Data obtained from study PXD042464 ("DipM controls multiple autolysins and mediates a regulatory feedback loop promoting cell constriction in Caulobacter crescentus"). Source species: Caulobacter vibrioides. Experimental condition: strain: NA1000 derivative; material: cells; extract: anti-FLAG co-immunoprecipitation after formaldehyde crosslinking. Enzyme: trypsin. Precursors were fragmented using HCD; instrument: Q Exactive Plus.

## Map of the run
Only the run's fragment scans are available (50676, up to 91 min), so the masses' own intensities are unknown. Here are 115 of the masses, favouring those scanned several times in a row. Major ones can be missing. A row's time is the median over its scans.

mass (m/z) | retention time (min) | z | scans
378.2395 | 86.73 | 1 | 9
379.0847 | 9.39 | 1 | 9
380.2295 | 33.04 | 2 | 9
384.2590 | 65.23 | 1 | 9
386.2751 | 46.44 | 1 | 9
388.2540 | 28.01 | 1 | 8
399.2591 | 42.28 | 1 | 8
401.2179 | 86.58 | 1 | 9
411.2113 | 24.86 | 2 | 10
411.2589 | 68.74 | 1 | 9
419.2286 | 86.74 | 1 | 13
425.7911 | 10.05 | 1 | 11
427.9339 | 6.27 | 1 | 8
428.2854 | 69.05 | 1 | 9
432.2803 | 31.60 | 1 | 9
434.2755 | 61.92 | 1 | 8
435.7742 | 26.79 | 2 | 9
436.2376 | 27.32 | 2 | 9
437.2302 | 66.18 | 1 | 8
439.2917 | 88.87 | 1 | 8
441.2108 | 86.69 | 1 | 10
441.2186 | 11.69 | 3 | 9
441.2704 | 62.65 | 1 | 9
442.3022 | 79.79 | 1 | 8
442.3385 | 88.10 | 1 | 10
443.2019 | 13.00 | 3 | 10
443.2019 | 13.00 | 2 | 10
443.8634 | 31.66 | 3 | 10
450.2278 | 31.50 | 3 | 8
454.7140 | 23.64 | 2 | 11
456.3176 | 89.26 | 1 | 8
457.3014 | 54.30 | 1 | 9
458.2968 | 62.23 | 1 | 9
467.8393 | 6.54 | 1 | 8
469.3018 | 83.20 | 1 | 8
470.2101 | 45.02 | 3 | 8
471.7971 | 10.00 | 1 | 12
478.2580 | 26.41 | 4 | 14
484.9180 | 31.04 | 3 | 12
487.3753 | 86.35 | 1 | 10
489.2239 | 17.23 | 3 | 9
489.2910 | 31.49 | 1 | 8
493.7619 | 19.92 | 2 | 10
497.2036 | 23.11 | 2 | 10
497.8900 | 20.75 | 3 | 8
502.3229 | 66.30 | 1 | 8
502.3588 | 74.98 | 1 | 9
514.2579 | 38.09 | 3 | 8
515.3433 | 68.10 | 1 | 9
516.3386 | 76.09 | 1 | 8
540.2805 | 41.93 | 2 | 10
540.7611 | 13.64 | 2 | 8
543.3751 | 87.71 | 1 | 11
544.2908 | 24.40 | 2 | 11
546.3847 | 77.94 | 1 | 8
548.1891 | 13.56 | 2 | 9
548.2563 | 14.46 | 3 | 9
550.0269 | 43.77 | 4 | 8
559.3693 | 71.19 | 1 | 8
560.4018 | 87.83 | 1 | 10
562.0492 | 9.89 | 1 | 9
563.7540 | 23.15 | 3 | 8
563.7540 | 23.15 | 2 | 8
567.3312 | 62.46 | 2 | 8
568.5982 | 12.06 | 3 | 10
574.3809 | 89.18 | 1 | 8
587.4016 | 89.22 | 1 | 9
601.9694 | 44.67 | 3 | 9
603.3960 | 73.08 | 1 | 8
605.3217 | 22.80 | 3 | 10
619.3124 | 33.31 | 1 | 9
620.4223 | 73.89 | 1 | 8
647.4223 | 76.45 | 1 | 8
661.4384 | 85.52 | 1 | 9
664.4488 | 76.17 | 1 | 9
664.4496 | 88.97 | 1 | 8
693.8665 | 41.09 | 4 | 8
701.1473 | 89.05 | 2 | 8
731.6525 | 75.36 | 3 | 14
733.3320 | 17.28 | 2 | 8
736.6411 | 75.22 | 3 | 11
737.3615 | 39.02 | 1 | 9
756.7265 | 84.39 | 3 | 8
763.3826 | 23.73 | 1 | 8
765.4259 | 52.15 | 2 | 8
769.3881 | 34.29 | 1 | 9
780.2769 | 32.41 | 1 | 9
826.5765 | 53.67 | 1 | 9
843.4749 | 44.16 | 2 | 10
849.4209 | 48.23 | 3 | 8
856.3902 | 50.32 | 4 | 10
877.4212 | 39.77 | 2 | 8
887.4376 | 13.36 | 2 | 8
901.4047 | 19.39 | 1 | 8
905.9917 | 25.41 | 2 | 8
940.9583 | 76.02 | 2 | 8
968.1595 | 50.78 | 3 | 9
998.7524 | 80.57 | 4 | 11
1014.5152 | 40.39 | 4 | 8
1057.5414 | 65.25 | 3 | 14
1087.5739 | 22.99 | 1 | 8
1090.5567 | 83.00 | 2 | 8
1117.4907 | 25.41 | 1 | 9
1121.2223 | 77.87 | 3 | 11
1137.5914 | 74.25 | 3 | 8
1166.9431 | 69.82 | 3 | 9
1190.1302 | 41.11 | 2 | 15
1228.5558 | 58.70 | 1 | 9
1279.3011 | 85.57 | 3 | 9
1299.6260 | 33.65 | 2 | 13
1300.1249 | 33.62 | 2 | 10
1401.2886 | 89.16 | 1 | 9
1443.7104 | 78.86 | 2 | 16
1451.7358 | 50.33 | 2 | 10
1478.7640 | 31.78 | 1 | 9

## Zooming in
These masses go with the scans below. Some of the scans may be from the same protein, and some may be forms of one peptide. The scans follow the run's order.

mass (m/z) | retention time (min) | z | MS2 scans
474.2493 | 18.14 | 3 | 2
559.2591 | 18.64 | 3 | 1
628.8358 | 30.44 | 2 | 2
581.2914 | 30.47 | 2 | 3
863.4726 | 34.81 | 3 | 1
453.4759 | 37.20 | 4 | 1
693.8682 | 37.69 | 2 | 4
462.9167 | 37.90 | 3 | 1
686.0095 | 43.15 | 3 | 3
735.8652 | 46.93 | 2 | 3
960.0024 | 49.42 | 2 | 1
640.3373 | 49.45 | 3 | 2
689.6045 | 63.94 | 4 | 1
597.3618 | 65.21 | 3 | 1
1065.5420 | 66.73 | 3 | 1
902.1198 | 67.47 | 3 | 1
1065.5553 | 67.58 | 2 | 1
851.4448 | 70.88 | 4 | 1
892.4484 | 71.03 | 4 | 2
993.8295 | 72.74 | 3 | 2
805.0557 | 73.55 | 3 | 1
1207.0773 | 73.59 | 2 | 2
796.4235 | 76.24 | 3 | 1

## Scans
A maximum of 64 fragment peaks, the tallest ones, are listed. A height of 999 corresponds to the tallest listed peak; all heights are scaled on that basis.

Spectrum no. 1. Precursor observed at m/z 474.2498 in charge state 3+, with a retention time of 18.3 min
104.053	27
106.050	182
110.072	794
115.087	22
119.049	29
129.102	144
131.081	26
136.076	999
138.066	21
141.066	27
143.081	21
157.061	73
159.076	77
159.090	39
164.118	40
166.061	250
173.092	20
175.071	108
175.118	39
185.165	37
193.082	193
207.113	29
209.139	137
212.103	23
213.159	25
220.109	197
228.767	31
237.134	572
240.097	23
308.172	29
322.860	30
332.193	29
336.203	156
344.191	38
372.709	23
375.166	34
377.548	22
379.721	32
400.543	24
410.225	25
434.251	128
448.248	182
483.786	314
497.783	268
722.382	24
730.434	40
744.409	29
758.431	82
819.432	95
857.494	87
Call: VHVLTHGLHYASS
How sure: very strong
Assigned peaks: 136.076 immonium Y; 110.072 immonium H; 237.134 b2; 497.783 b9^2; 193.082 y2; 106.050 y1; 336.203 b3; 209.139 a2; 175.071 y2-18; 857.494 b8; 159.076 int AS; 185.165 int VL-28; 308.172 int HGL; 744.409 b7; 141.066 int AS-18; 131.081 int AS-28; 213.159 int VL; 372.709 b7^2

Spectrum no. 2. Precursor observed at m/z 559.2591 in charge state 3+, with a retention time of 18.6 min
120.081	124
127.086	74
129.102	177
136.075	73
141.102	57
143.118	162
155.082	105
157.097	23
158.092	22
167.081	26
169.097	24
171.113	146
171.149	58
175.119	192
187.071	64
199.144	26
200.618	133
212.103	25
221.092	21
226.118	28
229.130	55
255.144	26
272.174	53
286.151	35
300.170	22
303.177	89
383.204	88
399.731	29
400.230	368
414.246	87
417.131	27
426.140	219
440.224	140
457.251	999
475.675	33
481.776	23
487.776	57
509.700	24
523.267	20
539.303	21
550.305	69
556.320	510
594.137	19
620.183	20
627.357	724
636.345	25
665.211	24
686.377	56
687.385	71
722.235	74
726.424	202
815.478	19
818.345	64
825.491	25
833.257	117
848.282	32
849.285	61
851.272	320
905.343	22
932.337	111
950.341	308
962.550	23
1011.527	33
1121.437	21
Call: EKPQEGEVVAVGPGAR + an iron(III) ion in place of three protons (+52.911 Da) (site open)
How sure: strong
Assigned peaks: 457.251 y5; 627.357 y7; 556.320 y6; 400.230 y4; 851.272 b7; 950.341 b8; 426.140 b7^2; 726.424 y8; 175.119 y1; 129.102 int VG-28; 143.118 int VA-28; 171.113 int VA; 440.224 y5-17; 200.618 y4^2; 833.257 b7-18; 932.337 b8-18; 155.082 int GP; 303.177 y3; 383.204 y4-17; 722.235 b6; 127.086 int GP-28; 187.071 int GE; 171.149 int VV-28; 229.130 y5^2; 286.151 y3-17; 475.675 b8^2; 226.118 int PQ; 417.131 b7-18^2; 199.144 int VV; 825.491 y9; 212.103 int GPG; 665.211 b5; 169.097 b3-18^2; 157.097 int VG; 158.092 y1-17; 594.137 int PQE[Cation:Fe]GE

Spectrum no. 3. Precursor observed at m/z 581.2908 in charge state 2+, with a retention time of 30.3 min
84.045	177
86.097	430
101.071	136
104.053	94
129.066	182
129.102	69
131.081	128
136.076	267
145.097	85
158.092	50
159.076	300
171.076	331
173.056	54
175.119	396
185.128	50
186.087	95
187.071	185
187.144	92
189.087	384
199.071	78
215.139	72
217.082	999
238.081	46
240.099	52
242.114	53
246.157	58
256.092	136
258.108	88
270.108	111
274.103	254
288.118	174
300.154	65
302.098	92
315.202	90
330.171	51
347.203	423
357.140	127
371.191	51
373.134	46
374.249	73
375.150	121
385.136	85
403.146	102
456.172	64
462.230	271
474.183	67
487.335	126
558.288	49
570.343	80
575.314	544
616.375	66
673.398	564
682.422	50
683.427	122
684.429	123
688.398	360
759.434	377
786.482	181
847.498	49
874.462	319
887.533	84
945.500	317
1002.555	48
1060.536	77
Call: TDADALLDTAR
How sure: very strong
Assigned peaks: 217.082 b2; 575.314 y5; 86.097 immonium L/I; 347.203 y3; 175.119 y1; 189.087 a2; 759.434 y7; 688.398 y6; 874.462 y8; 945.500 y9; 159.076 int DA-28; 462.230 y4; 187.071 int DA; 288.118 b3; 375.150 a4; 270.108 b3-18; 403.146 b4; 302.098 int DAD; 258.108 int ADA; 385.136 b4-18; 199.071 b2-18; 1060.536 y10; 474.183 b5; 300.154 int DAL; 456.172 b5-18; 246.157 y2; 371.191 int ADAL; 158.092 y1-17; 185.128 int AL; 558.288 y5-17; 373.134 int DADA

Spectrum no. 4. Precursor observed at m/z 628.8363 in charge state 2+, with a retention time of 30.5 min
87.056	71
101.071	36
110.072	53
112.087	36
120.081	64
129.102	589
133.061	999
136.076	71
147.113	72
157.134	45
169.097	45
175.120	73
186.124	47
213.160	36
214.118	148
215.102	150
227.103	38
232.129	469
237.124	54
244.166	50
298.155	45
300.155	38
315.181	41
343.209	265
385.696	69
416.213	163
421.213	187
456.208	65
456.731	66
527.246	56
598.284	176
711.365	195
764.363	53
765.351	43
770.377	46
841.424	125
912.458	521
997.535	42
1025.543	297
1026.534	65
Call: KWPETQAAIVN
How sure: very strong
Assigned peaks: 133.061 y1; 912.458 b8; 232.129 y2; 1025.543 b9; 421.213 b7^2; 598.284 int PETQAA; 215.102 y2-17; 214.118 y2-18; 841.424 b7; 87.056 immonium N; 385.696 b6^2; 456.731 b8^2; 456.208 int PETQ; 527.246 int PETQA; 770.377 b6; 298.155 b2-17; 315.181 b2; 227.103 int PE; 213.160 int IV; 101.071 immonium Q

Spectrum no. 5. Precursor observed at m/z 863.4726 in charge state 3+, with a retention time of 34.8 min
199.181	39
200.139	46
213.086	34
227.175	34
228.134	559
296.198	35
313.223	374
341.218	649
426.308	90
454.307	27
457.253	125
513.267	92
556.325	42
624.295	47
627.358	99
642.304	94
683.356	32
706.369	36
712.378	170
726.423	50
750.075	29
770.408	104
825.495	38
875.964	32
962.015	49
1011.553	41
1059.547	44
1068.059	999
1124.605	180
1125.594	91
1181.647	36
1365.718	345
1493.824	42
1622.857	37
Compared with scan 2, this peptide measures about 912.64 Da heavier. The peaks in common include that scan's y5, y6, y7, y8 and y9.
Call: GGIIIPDTAKEKPQEGEVVAVGPGAR
How sure: very strong
Assigned peaks: 1068.059 y21^2; 341.218 b4; 228.134 b3; 313.223 a4; 1365.718 y14; 1124.605 y22^2; 457.253 y5; 627.358 y7; 513.267 int PDTAK; 426.308 a5; 726.423 y8; 962.015 y19^2; 200.139 a3; 1059.547 y21-17^2; 556.325 y6; 1493.824 y15; 1011.553 y11; 199.181 int II-28; 825.495 y9; 1622.857 y16; 213.086 int PD; 227.175 int II; 683.356 y14^2; 875.964 y17^2; 454.307 b5

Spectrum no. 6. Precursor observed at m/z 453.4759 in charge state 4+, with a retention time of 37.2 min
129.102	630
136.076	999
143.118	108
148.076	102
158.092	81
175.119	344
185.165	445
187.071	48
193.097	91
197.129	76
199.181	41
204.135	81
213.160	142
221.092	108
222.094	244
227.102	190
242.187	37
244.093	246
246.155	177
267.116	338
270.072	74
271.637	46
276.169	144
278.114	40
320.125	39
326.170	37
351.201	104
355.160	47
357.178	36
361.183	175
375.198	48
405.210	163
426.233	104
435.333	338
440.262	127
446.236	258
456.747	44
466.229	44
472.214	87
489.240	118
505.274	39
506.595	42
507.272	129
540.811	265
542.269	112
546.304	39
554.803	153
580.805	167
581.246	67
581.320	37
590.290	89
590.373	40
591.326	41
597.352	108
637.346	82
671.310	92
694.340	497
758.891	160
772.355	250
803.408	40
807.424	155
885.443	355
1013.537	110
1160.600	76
Call: MYGGEIFKLTEHTER
How sure: very strong
Assigned peaks: 136.076 immonium Y; 885.443 y7; 175.119 y1; 267.116 a2; 772.355 y6; 244.093 int GGE; 580.805 y9^2; 405.210 y3; 758.891 y13^2; 507.272 y8^2; 542.269 y4; 1013.537 y8; 671.310 y5; 637.346 y10^2; 158.092 y1-17; 1160.600 y9; 271.637 y4^2; 278.114 int YGG; 357.178 int GGEI

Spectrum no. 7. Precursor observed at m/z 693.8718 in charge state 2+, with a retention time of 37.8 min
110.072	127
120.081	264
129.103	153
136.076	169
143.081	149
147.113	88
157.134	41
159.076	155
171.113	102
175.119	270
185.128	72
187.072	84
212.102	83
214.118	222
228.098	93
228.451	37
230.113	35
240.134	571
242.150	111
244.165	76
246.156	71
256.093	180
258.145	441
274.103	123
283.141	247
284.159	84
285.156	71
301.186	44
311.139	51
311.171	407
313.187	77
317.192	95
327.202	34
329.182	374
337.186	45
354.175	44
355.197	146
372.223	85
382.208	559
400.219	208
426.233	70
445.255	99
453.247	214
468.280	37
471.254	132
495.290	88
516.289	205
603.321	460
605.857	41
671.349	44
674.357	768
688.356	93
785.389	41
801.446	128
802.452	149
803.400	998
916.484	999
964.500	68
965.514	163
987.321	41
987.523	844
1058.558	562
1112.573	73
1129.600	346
Call: ASVAAALEASAQAAR
How sure: very strong
Assigned peaks: 916.484 y9; 803.400 y8; 987.523 y10; 674.357 y7; 240.134 b3-18; 1058.558 y11; 382.208 b5-18; 603.321 y6; 258.145 b3; 311.171 b4-18; 329.182 b4; 1129.600 y12; 175.119 y1; 214.118 int AAA; 453.247 b6-18; 400.219 b5; 516.289 y5; 159.076 b2; 143.081 int AA; 471.254 b6; 242.150 int VAA; 171.113 int VA; 445.255 y4; 317.192 y3; 372.223 a5; 212.102 int ASA-18; 313.187 int VAAA; 1112.573 y12-17; 185.128 int AL; 246.156 y2; 301.186 a4; 157.134 int AL-28; 785.389 y8-18; 230.113 int ASA; 327.202 int AAAL

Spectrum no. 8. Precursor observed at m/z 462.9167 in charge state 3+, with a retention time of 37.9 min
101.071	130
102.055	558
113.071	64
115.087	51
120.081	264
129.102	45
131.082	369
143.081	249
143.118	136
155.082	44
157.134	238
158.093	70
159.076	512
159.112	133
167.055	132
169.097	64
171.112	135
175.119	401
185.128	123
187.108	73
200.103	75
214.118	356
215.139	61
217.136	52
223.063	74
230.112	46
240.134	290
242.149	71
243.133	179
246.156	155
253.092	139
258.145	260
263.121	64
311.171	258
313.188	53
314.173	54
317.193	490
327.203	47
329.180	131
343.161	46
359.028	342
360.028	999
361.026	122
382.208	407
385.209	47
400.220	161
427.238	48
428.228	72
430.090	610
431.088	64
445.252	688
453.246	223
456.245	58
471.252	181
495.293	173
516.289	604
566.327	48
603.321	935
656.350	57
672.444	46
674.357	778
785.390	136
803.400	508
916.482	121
Same neutral mass as scan 7, at another charge and at about the same time. Shared peaks include that scan's y2, y3, y4, y5, y6, y7, y8 and y9.
Call: ASVAAALEASAQAAR
How sure: very strong
Assigned peaks: 603.321 y6; 674.357 y7; 445.252 y4; 516.289 y5; 102.055 immonium E; 159.076 b2; 803.400 y8; 317.193 y3; 382.208 b5-18; 175.119 y1; 131.082 a2; 214.118 int AAA; 240.134 b3-18; 258.145 b3; 311.171 b4-18; 143.081 int AA; 157.134 int AL-28; 453.246 b6-18; 471.252 b6; 243.133 int LE; 400.220 b5; 246.156 y2; 785.390 y8-18; 143.118 int VA-28; 171.112 int VA; 159.112 int SV-28; 329.180 b4; 101.071 immonium Q; 185.128 int AL; 916.482 y9; 200.103 int AQ; 187.108 int SV; 428.228 y4-17; 242.149 int VAA; 158.093 y1-17; 169.097 int SV-18; 215.139 int LE-28; 656.350 y7-18; 314.173 int ALE; 313.188 int VAAA; 115.087 int AA-28; 427.238 y4-18; 566.327 b7-18; 385.209 int AALE; 327.203 int AAAL; 230.112 int ASA

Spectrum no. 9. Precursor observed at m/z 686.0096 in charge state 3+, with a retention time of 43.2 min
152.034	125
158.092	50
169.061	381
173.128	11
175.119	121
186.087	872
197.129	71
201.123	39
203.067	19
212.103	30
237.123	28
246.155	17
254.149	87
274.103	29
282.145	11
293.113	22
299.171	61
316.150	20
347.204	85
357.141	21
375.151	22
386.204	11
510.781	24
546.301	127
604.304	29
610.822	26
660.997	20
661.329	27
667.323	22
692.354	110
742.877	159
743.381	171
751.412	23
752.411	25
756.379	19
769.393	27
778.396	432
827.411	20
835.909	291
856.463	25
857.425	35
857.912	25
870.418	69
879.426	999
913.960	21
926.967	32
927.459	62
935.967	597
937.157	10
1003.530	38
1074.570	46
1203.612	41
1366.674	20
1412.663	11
Call: GQISDATYEAFLRQETAR
How sure: very strong
Assigned peaks: 879.426 y15^2; 186.087 b2; 935.967 y16^2; 778.396 y13^2; 169.061 b2-17; 835.909 y14^2; 743.381 y6-17; 742.877 y12^2; 546.301 y9^2; 175.119 y1; 692.354 y11^2; 347.204 y3; 870.418 y15-18^2; 927.459 y16-17^2; 299.171 b3; 158.092 a2; 1074.570 y9-17; 1203.612 y10-17; 201.123 int IS; 1003.530 y8-17; 926.967 y16-18^2; 604.304 y5; 274.103 int SDA; 769.393 y13-18^2; 610.822 y10^2; 856.463 y7-17; 510.781 y8^2; 375.151 int SDAT; 293.113 int YE; 316.150 int ISD; 1366.674 y11-17; 203.067 int SD; 246.155 y2; 386.204 b4; 173.128 int IS-28; 282.145 b3-17

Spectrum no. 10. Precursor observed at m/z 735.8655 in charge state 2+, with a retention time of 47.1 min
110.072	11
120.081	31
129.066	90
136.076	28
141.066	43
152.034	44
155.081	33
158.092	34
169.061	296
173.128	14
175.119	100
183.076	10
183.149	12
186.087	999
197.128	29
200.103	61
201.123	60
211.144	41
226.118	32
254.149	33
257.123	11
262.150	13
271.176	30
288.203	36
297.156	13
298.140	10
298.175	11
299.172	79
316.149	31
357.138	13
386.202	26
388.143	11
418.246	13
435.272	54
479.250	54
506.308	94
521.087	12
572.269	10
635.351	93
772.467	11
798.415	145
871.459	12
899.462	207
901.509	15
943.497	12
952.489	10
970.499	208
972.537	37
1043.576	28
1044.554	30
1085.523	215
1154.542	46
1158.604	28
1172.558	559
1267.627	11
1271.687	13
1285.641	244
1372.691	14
Compared with scan 9, the neutral mass is about 585.29 Da lighter. Recurring here: scan 9's b2, b3, b4 and y1.
Call: GQISDATYEAFLR
How sure: very strong
Assigned peaks: 186.087 b2; 1172.558 y10; 169.061 b2-17; 1285.641 y11; 1085.523 y9; 970.499 y8; 899.462 y7; 798.415 y6; 175.119 y1; 506.308 y4; 635.351 y5; 299.172 b3; 201.123 int IS; 435.272 y3; 1154.542 y10-18; 288.203 y2; 158.092 a2; 316.149 int ISD; 120.081 immonium F; 271.176 a3; 136.076 immonium Y; 386.202 b4; 173.128 int IS-28; 418.246 y3-17; 1267.627 y11-18; 298.140 int ISD-18; 572.269 b6; 952.489 y8-18

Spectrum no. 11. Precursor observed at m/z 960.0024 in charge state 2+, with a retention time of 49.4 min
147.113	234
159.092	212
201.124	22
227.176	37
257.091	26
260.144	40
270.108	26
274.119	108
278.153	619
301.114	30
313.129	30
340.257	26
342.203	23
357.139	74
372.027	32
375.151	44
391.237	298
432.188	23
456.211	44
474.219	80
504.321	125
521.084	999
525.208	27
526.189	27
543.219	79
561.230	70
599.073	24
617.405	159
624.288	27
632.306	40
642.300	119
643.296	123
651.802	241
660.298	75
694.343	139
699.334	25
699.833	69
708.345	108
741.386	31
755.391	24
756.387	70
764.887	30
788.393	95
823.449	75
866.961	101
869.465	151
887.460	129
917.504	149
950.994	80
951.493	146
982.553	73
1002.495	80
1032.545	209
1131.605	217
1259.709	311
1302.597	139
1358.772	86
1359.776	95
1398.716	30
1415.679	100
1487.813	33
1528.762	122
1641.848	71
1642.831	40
Call: WSGTEVKVDGQDLLIMK
How sure: very strong
Assigned peaks: 278.153 y2; 1259.709 y11; 391.237 y3; 651.802 b12^2; 147.113 y1; 1131.605 y10; 159.092 immonium W; 1032.545 y9; 617.405 y5; 917.504 y8; 951.493 prec-17^2; 1302.597 b12; 887.460 b8; 504.321 y4; 1528.762 b14; 708.345 b13^2; 274.119 b2; 866.961 y16^2; 1415.679 b13; 788.393 b7; 1359.776 y12 13C; 1358.772 y12; 950.994 prec-18^2; 1002.495 b9; 543.219 b5-18; 823.449 y15^2; 660.298 b6; 1641.848 b15; 561.230 b5; 699.833 b13-17^2; 375.151 int SGTE; 260.144 y2-18; 632.306 a6; 227.176 int LL; 1487.813 y13; 313.129 b3-18; 301.114 int DGQ; 764.887 b14^2; 340.257 int LLI; 699.334 b13-18^2; 432.188 b4; 342.203 int DLL

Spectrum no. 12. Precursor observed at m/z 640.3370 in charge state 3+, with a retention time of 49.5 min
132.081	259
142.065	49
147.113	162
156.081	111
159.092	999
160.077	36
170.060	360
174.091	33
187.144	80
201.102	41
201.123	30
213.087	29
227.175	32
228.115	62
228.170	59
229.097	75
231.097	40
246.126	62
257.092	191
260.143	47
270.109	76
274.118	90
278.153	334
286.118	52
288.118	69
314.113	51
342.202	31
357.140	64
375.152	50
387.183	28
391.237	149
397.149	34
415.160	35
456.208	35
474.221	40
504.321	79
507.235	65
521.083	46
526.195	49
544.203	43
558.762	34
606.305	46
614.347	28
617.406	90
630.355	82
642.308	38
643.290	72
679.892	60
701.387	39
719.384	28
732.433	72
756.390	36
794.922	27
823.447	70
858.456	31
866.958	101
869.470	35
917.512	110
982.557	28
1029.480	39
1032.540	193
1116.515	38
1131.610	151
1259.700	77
The same neutral mass as scan 11, in a different charge state and at about the same time. The peaks in common include that scan's y4, y5, y8, y9, y10, y11, y15^2 and y16^2.
Call: WSGTEVKVDGQDLLIMK
How sure: very strong
Assigned peaks: 159.092 immonium W; 278.153 y2; 1032.540 y9; 147.113 y1; 1131.610 y10; 391.237 y3; 917.512 y8; 866.958 y16^2; 274.118 b2; 617.406 y5; 630.355 y11^2; 504.321 y4; 1259.700 y11; 270.109 int GTE-18; 643.290 b12-17^2; 732.433 y6; 823.447 y15^2; 288.118 int GTE; 246.126 a2; 679.892 y12^2; 228.170 int VK; 375.152 int SGTE; 260.143 y2-18; 231.097 int TE; 227.175 int LL; 342.202 int DLL; 213.087 int TE-18

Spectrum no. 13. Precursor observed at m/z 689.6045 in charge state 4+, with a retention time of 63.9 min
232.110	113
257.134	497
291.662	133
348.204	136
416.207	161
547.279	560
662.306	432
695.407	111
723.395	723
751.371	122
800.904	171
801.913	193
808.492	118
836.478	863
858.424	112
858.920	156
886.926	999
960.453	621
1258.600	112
Call: C[Carbamidomethyl]VRPPILFGDVSRPAPMTVDWWR
How sure: very strong
Assigned peaks: 886.926 y15^2; 836.478 b7; 723.395 b6; 960.453 y16^2; 547.279 y3; 257.134 b4^2; 662.306 y4; 800.904 y13^2; 416.207 b3; 858.920 y14^2 13C; 751.371 y12^2; 232.110 a2; 858.424 y14^2; 1258.600 y10

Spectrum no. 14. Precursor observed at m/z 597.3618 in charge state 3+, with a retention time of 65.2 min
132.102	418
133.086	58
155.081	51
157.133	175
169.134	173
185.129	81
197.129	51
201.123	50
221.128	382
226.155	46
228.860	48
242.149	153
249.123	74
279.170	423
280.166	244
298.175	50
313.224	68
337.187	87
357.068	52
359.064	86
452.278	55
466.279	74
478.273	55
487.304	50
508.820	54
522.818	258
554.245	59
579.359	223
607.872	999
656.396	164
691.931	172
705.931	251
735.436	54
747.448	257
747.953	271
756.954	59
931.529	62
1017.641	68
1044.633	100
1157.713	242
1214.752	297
Call: ALGVHTRPVLLGPVTFL
How sure: very strong
Assigned peaks: 607.872 b12^2; 279.170 y2; 132.102 y1; 221.128 int TF-28; 1214.752 b12; 747.953 b15-17^2; 522.818 b10^2; 747.448 b15-18^2; 705.931 b14^2; 280.166 int PVT-18; 1157.713 b11; 579.359 b11^2; 157.133 a2; 169.134 int PV-28; 656.396 b13^2; 242.149 b3; 1044.633 b10; 185.129 b2; 249.123 int TF; 466.279 b9^2; 478.273 b5; 735.436 b7; 197.129 int PV; 155.081 int GP; 298.175 int PVT; 201.123 int VT

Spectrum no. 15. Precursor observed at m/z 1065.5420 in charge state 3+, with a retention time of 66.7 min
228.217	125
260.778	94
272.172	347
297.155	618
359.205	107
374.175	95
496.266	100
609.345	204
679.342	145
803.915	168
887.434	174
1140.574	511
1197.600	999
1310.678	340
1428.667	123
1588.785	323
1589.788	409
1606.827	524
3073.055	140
Call: SKMELLDAFVGYAYPAQIGPGVYDIHSPR
How sure: strong
Assigned peaks: 1197.600 y11; 297.155 int PAQ; 1606.827 y15; 1140.574 y10; 1589.788 y15-17; 272.172 y2; 1310.678 y12; 1588.785 b14; 609.345 y5; 887.434 y7; 803.915 y15^2; 359.205 y3; 496.266 y4; 374.175 int MEL

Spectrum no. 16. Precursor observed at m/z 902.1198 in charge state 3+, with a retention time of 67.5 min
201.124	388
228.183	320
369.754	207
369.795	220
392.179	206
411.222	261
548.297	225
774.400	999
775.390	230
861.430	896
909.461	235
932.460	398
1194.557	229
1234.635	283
Call: DITVIEHTPIDYLDFASPESGLGSK
How sure: strong
Assigned peaks: 774.400 y8; 861.430 y9; 932.460 y10; 201.124 a2; 1234.635 b11; 411.222 b4-18; 909.461 b8; 1194.557 y12; 548.297 y6; 392.179 int IDY

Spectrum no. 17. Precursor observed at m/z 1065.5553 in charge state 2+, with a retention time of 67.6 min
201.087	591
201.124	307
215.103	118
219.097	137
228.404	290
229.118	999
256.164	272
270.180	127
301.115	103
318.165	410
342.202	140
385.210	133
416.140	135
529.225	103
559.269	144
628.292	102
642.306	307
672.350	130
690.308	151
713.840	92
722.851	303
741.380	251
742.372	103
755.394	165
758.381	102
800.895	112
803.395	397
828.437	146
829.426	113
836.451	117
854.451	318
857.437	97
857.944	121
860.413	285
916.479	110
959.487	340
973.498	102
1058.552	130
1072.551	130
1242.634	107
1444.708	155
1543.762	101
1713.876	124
Call: VDGQDLLIMKESDVLGVVEA
How sure: very strong
Assigned peaks: 201.087 y2-18; 318.165 y3; 854.451 b8; 722.851 b13^2; 256.164 int GVV; 741.380 b7; 342.202 int DLL; 219.097 y2; 416.140 int DGQD; 385.210 int DVLG; 270.180 int VLG; 1713.876 b16; 857.944 b16^2 13C; 215.103 b2; 836.451 b8-18; 1242.634 b11; 301.115 int DGQ; 628.292 b6; 1543.762 b14; 857.437 b16^2; 713.840 b13-18^2

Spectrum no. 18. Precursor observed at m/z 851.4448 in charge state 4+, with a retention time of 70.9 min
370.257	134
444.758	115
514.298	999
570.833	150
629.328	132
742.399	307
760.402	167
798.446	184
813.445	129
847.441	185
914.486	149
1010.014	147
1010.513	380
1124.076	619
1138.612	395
Call: GSDRVVLAPSC[Carbamidomethyl]SLLHTPIDLDLETALDPEIR
How sure: strong
Assigned peaks: 514.298 y4; 1124.076 b21^2; 1138.612 y10-18; 742.399 y6; 847.441 b16^2; 798.446 b8; 914.486 y8; 1010.014 b19^2; 629.328 y5; 813.445 y7

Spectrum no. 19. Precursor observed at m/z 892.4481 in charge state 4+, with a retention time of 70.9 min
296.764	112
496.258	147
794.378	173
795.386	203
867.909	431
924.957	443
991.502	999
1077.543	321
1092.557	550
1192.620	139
Call: HIQKEELATFTEC[Carbamidomethyl]FIVGTAAEVTPVSEVGEFK
How sure: weak
Assigned peaks: 991.502 y9; 1092.557 y10; 867.909 b14^2; 795.386 y7; 794.378 b13^2; 496.258 y9^2

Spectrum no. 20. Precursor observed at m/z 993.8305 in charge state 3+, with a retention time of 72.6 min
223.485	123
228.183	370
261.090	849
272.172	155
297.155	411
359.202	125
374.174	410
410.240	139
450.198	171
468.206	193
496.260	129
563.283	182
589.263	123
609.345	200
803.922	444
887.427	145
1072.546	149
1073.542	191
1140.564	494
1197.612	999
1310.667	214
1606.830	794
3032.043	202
Relative to scan 15, the neutral mass is about 215.13 Da lighter. Recurring here: scan 15's y4, y5, y7, y10, y11, y12, y15 and y15^2.
Call: MELLDAFVGYAYPAQIGPGVYDIHSPR
How sure: strong
Assigned peaks: 1197.612 y11; 261.090 b2; 1606.830 y15; 1140.564 y10; 803.922 y15^2; 297.155 int PAQ; 374.174 b3; 1310.667 y12; 609.345 y5; 272.172 y2; 887.427 y7; 410.240 int PAQI; 496.260 y4; 359.202 y3

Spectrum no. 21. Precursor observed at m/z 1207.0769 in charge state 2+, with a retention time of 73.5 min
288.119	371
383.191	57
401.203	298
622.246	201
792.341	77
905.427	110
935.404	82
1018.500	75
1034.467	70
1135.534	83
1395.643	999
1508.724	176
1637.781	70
Call: SAEILDFEIPYTVAEIDEAC[Carbamidomethyl]K
How sure: strong
Assigned peaks: 1395.643 y12; 288.119 b3; 401.203 b4; 622.246 y5; 1508.724 y13; 905.427 b8; 1135.534 y10; 935.404 y8; 1018.500 b9; 1637.781 y14; 1034.467 y9; 383.191 b4-18

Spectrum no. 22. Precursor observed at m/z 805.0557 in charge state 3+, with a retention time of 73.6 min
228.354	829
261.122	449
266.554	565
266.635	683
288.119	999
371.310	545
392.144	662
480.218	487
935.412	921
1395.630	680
Same neutral mass as scan 21, in a different charge state and at about the same time. The peaks in common include that scan's b3, y8 and y12.
Call: SAEILDFEIPYTVAEIDEAC[Carbamidomethyl]K
How sure: weak
Assigned peaks: 288.119 b3; 935.412 y8; 1395.630 y12; 392.144 int DFE

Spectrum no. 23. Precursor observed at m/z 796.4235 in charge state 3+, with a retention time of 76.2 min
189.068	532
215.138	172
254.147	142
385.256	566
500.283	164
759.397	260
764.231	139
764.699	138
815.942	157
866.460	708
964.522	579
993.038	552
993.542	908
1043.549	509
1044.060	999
Call: GMLTGPVTILNWSFVRDDLPR
How sure: strong
Assigned peaks: 993.542 y17^2 13C; 866.460 y14^2; 964.522 y16^2; 385.256 y3; 993.038 y17^2; 189.068 b2; 1043.549 y18^2; 759.397 y12^2; 215.138 int LT; 500.283 y4; 815.942 y13^2

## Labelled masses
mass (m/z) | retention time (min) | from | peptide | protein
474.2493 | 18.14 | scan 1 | VHVLTHGLHYASS | ilvE
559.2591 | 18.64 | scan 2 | EKPQEGEVVAVGPGAR with an iron(III) ion in place of three protons (+52.911 Da); the site is not settled | groES
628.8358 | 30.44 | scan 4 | KWPETQAAIVN | metE
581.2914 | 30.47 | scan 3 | TDADALLDTAR | metE
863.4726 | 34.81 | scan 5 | GGIIIPDTAKEKPQEGEVVAVGPGAR | groES
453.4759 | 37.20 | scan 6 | MYGGEIFKLTEHTER | ilvE
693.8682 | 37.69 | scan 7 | ASVAAALEASAQAAR | metE
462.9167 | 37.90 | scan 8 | ASVAAALEASAQAAR | metE
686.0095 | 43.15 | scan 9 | GQISDATYEAFLRQETAR | metE
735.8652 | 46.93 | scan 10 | GQISDATYEAFLR | metE
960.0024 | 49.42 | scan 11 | WSGTEVKVDGQDLLIMK | groES
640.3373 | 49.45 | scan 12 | WSGTEVKVDGQDLLIMK | groES
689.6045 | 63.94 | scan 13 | C[Carbamidomethyl]VRPPILFGDVSRPAPMTVDWWR | metE
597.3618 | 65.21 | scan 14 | ALGVHTRPVLLGPVTFL | metE
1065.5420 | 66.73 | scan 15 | SKMELLDAFVGYAYPAQIGPGVYDIHSPR | metE
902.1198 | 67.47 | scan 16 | DITVIEHTPIDYLDFASPESGLGSK | 3-polyprenyl-4-hydroxybenzoate decarboxylase (A0A0H3C3A6)
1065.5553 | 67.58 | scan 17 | VDGQDLLIMKESDVLGVVEA | groES
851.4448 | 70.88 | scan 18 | GSDRVVLAPSC[Carbamidomethyl]SLLHTPIDLDLETALDPEIR | metE
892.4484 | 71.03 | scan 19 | HIQKEELATFTEC[Carbamidomethyl]FIVGTAAEVTPVSEVGEFK (uncertain) | ilvE, if the peptide is right
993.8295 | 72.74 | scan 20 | MELLDAFVGYAYPAQIGPGVYDIHSPR | metE
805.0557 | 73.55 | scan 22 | SAEILDFEIPYTVAEIDEAC[Carbamidomethyl]K (uncertain) | ilvE, if the peptide is right
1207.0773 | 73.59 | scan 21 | SAEILDFEIPYTVAEIDEAC[Carbamidomethyl]K | ilvE
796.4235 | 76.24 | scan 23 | GMLTGPVTILNWSFVRDDLPR | metE

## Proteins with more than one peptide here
- Scans 1, 6 and 21: 3 peptides of Branched-chain-amino-acid aminotransferase (ilvE, A0A0H3CB77). These scans cover residues 27-39, 46-60 and 64-84 of its 296 residues. Scans 19 and 22 may belong here too.
- Scans 2, 5, 11, 12 and 17: 4 peptides of Co-chaperonin GroES (groES, B8H164). These scans cover residues 23-48 and 70-96 of its 96 residues.
- Scans 3, 4, 7, 8, 9, 10, 13, 14, 15, 18, 20 and 23: 11 peptides of 5-methyltetrahydropteroyltriglutamate--homocysteine methyltransferase (metE, Q9AAW1). These scans cover residues 31-41, 167-183, 334-364, 389-403, 474-491, 540-562, 574-594, 693-721 and 756-766 of its 777 residues.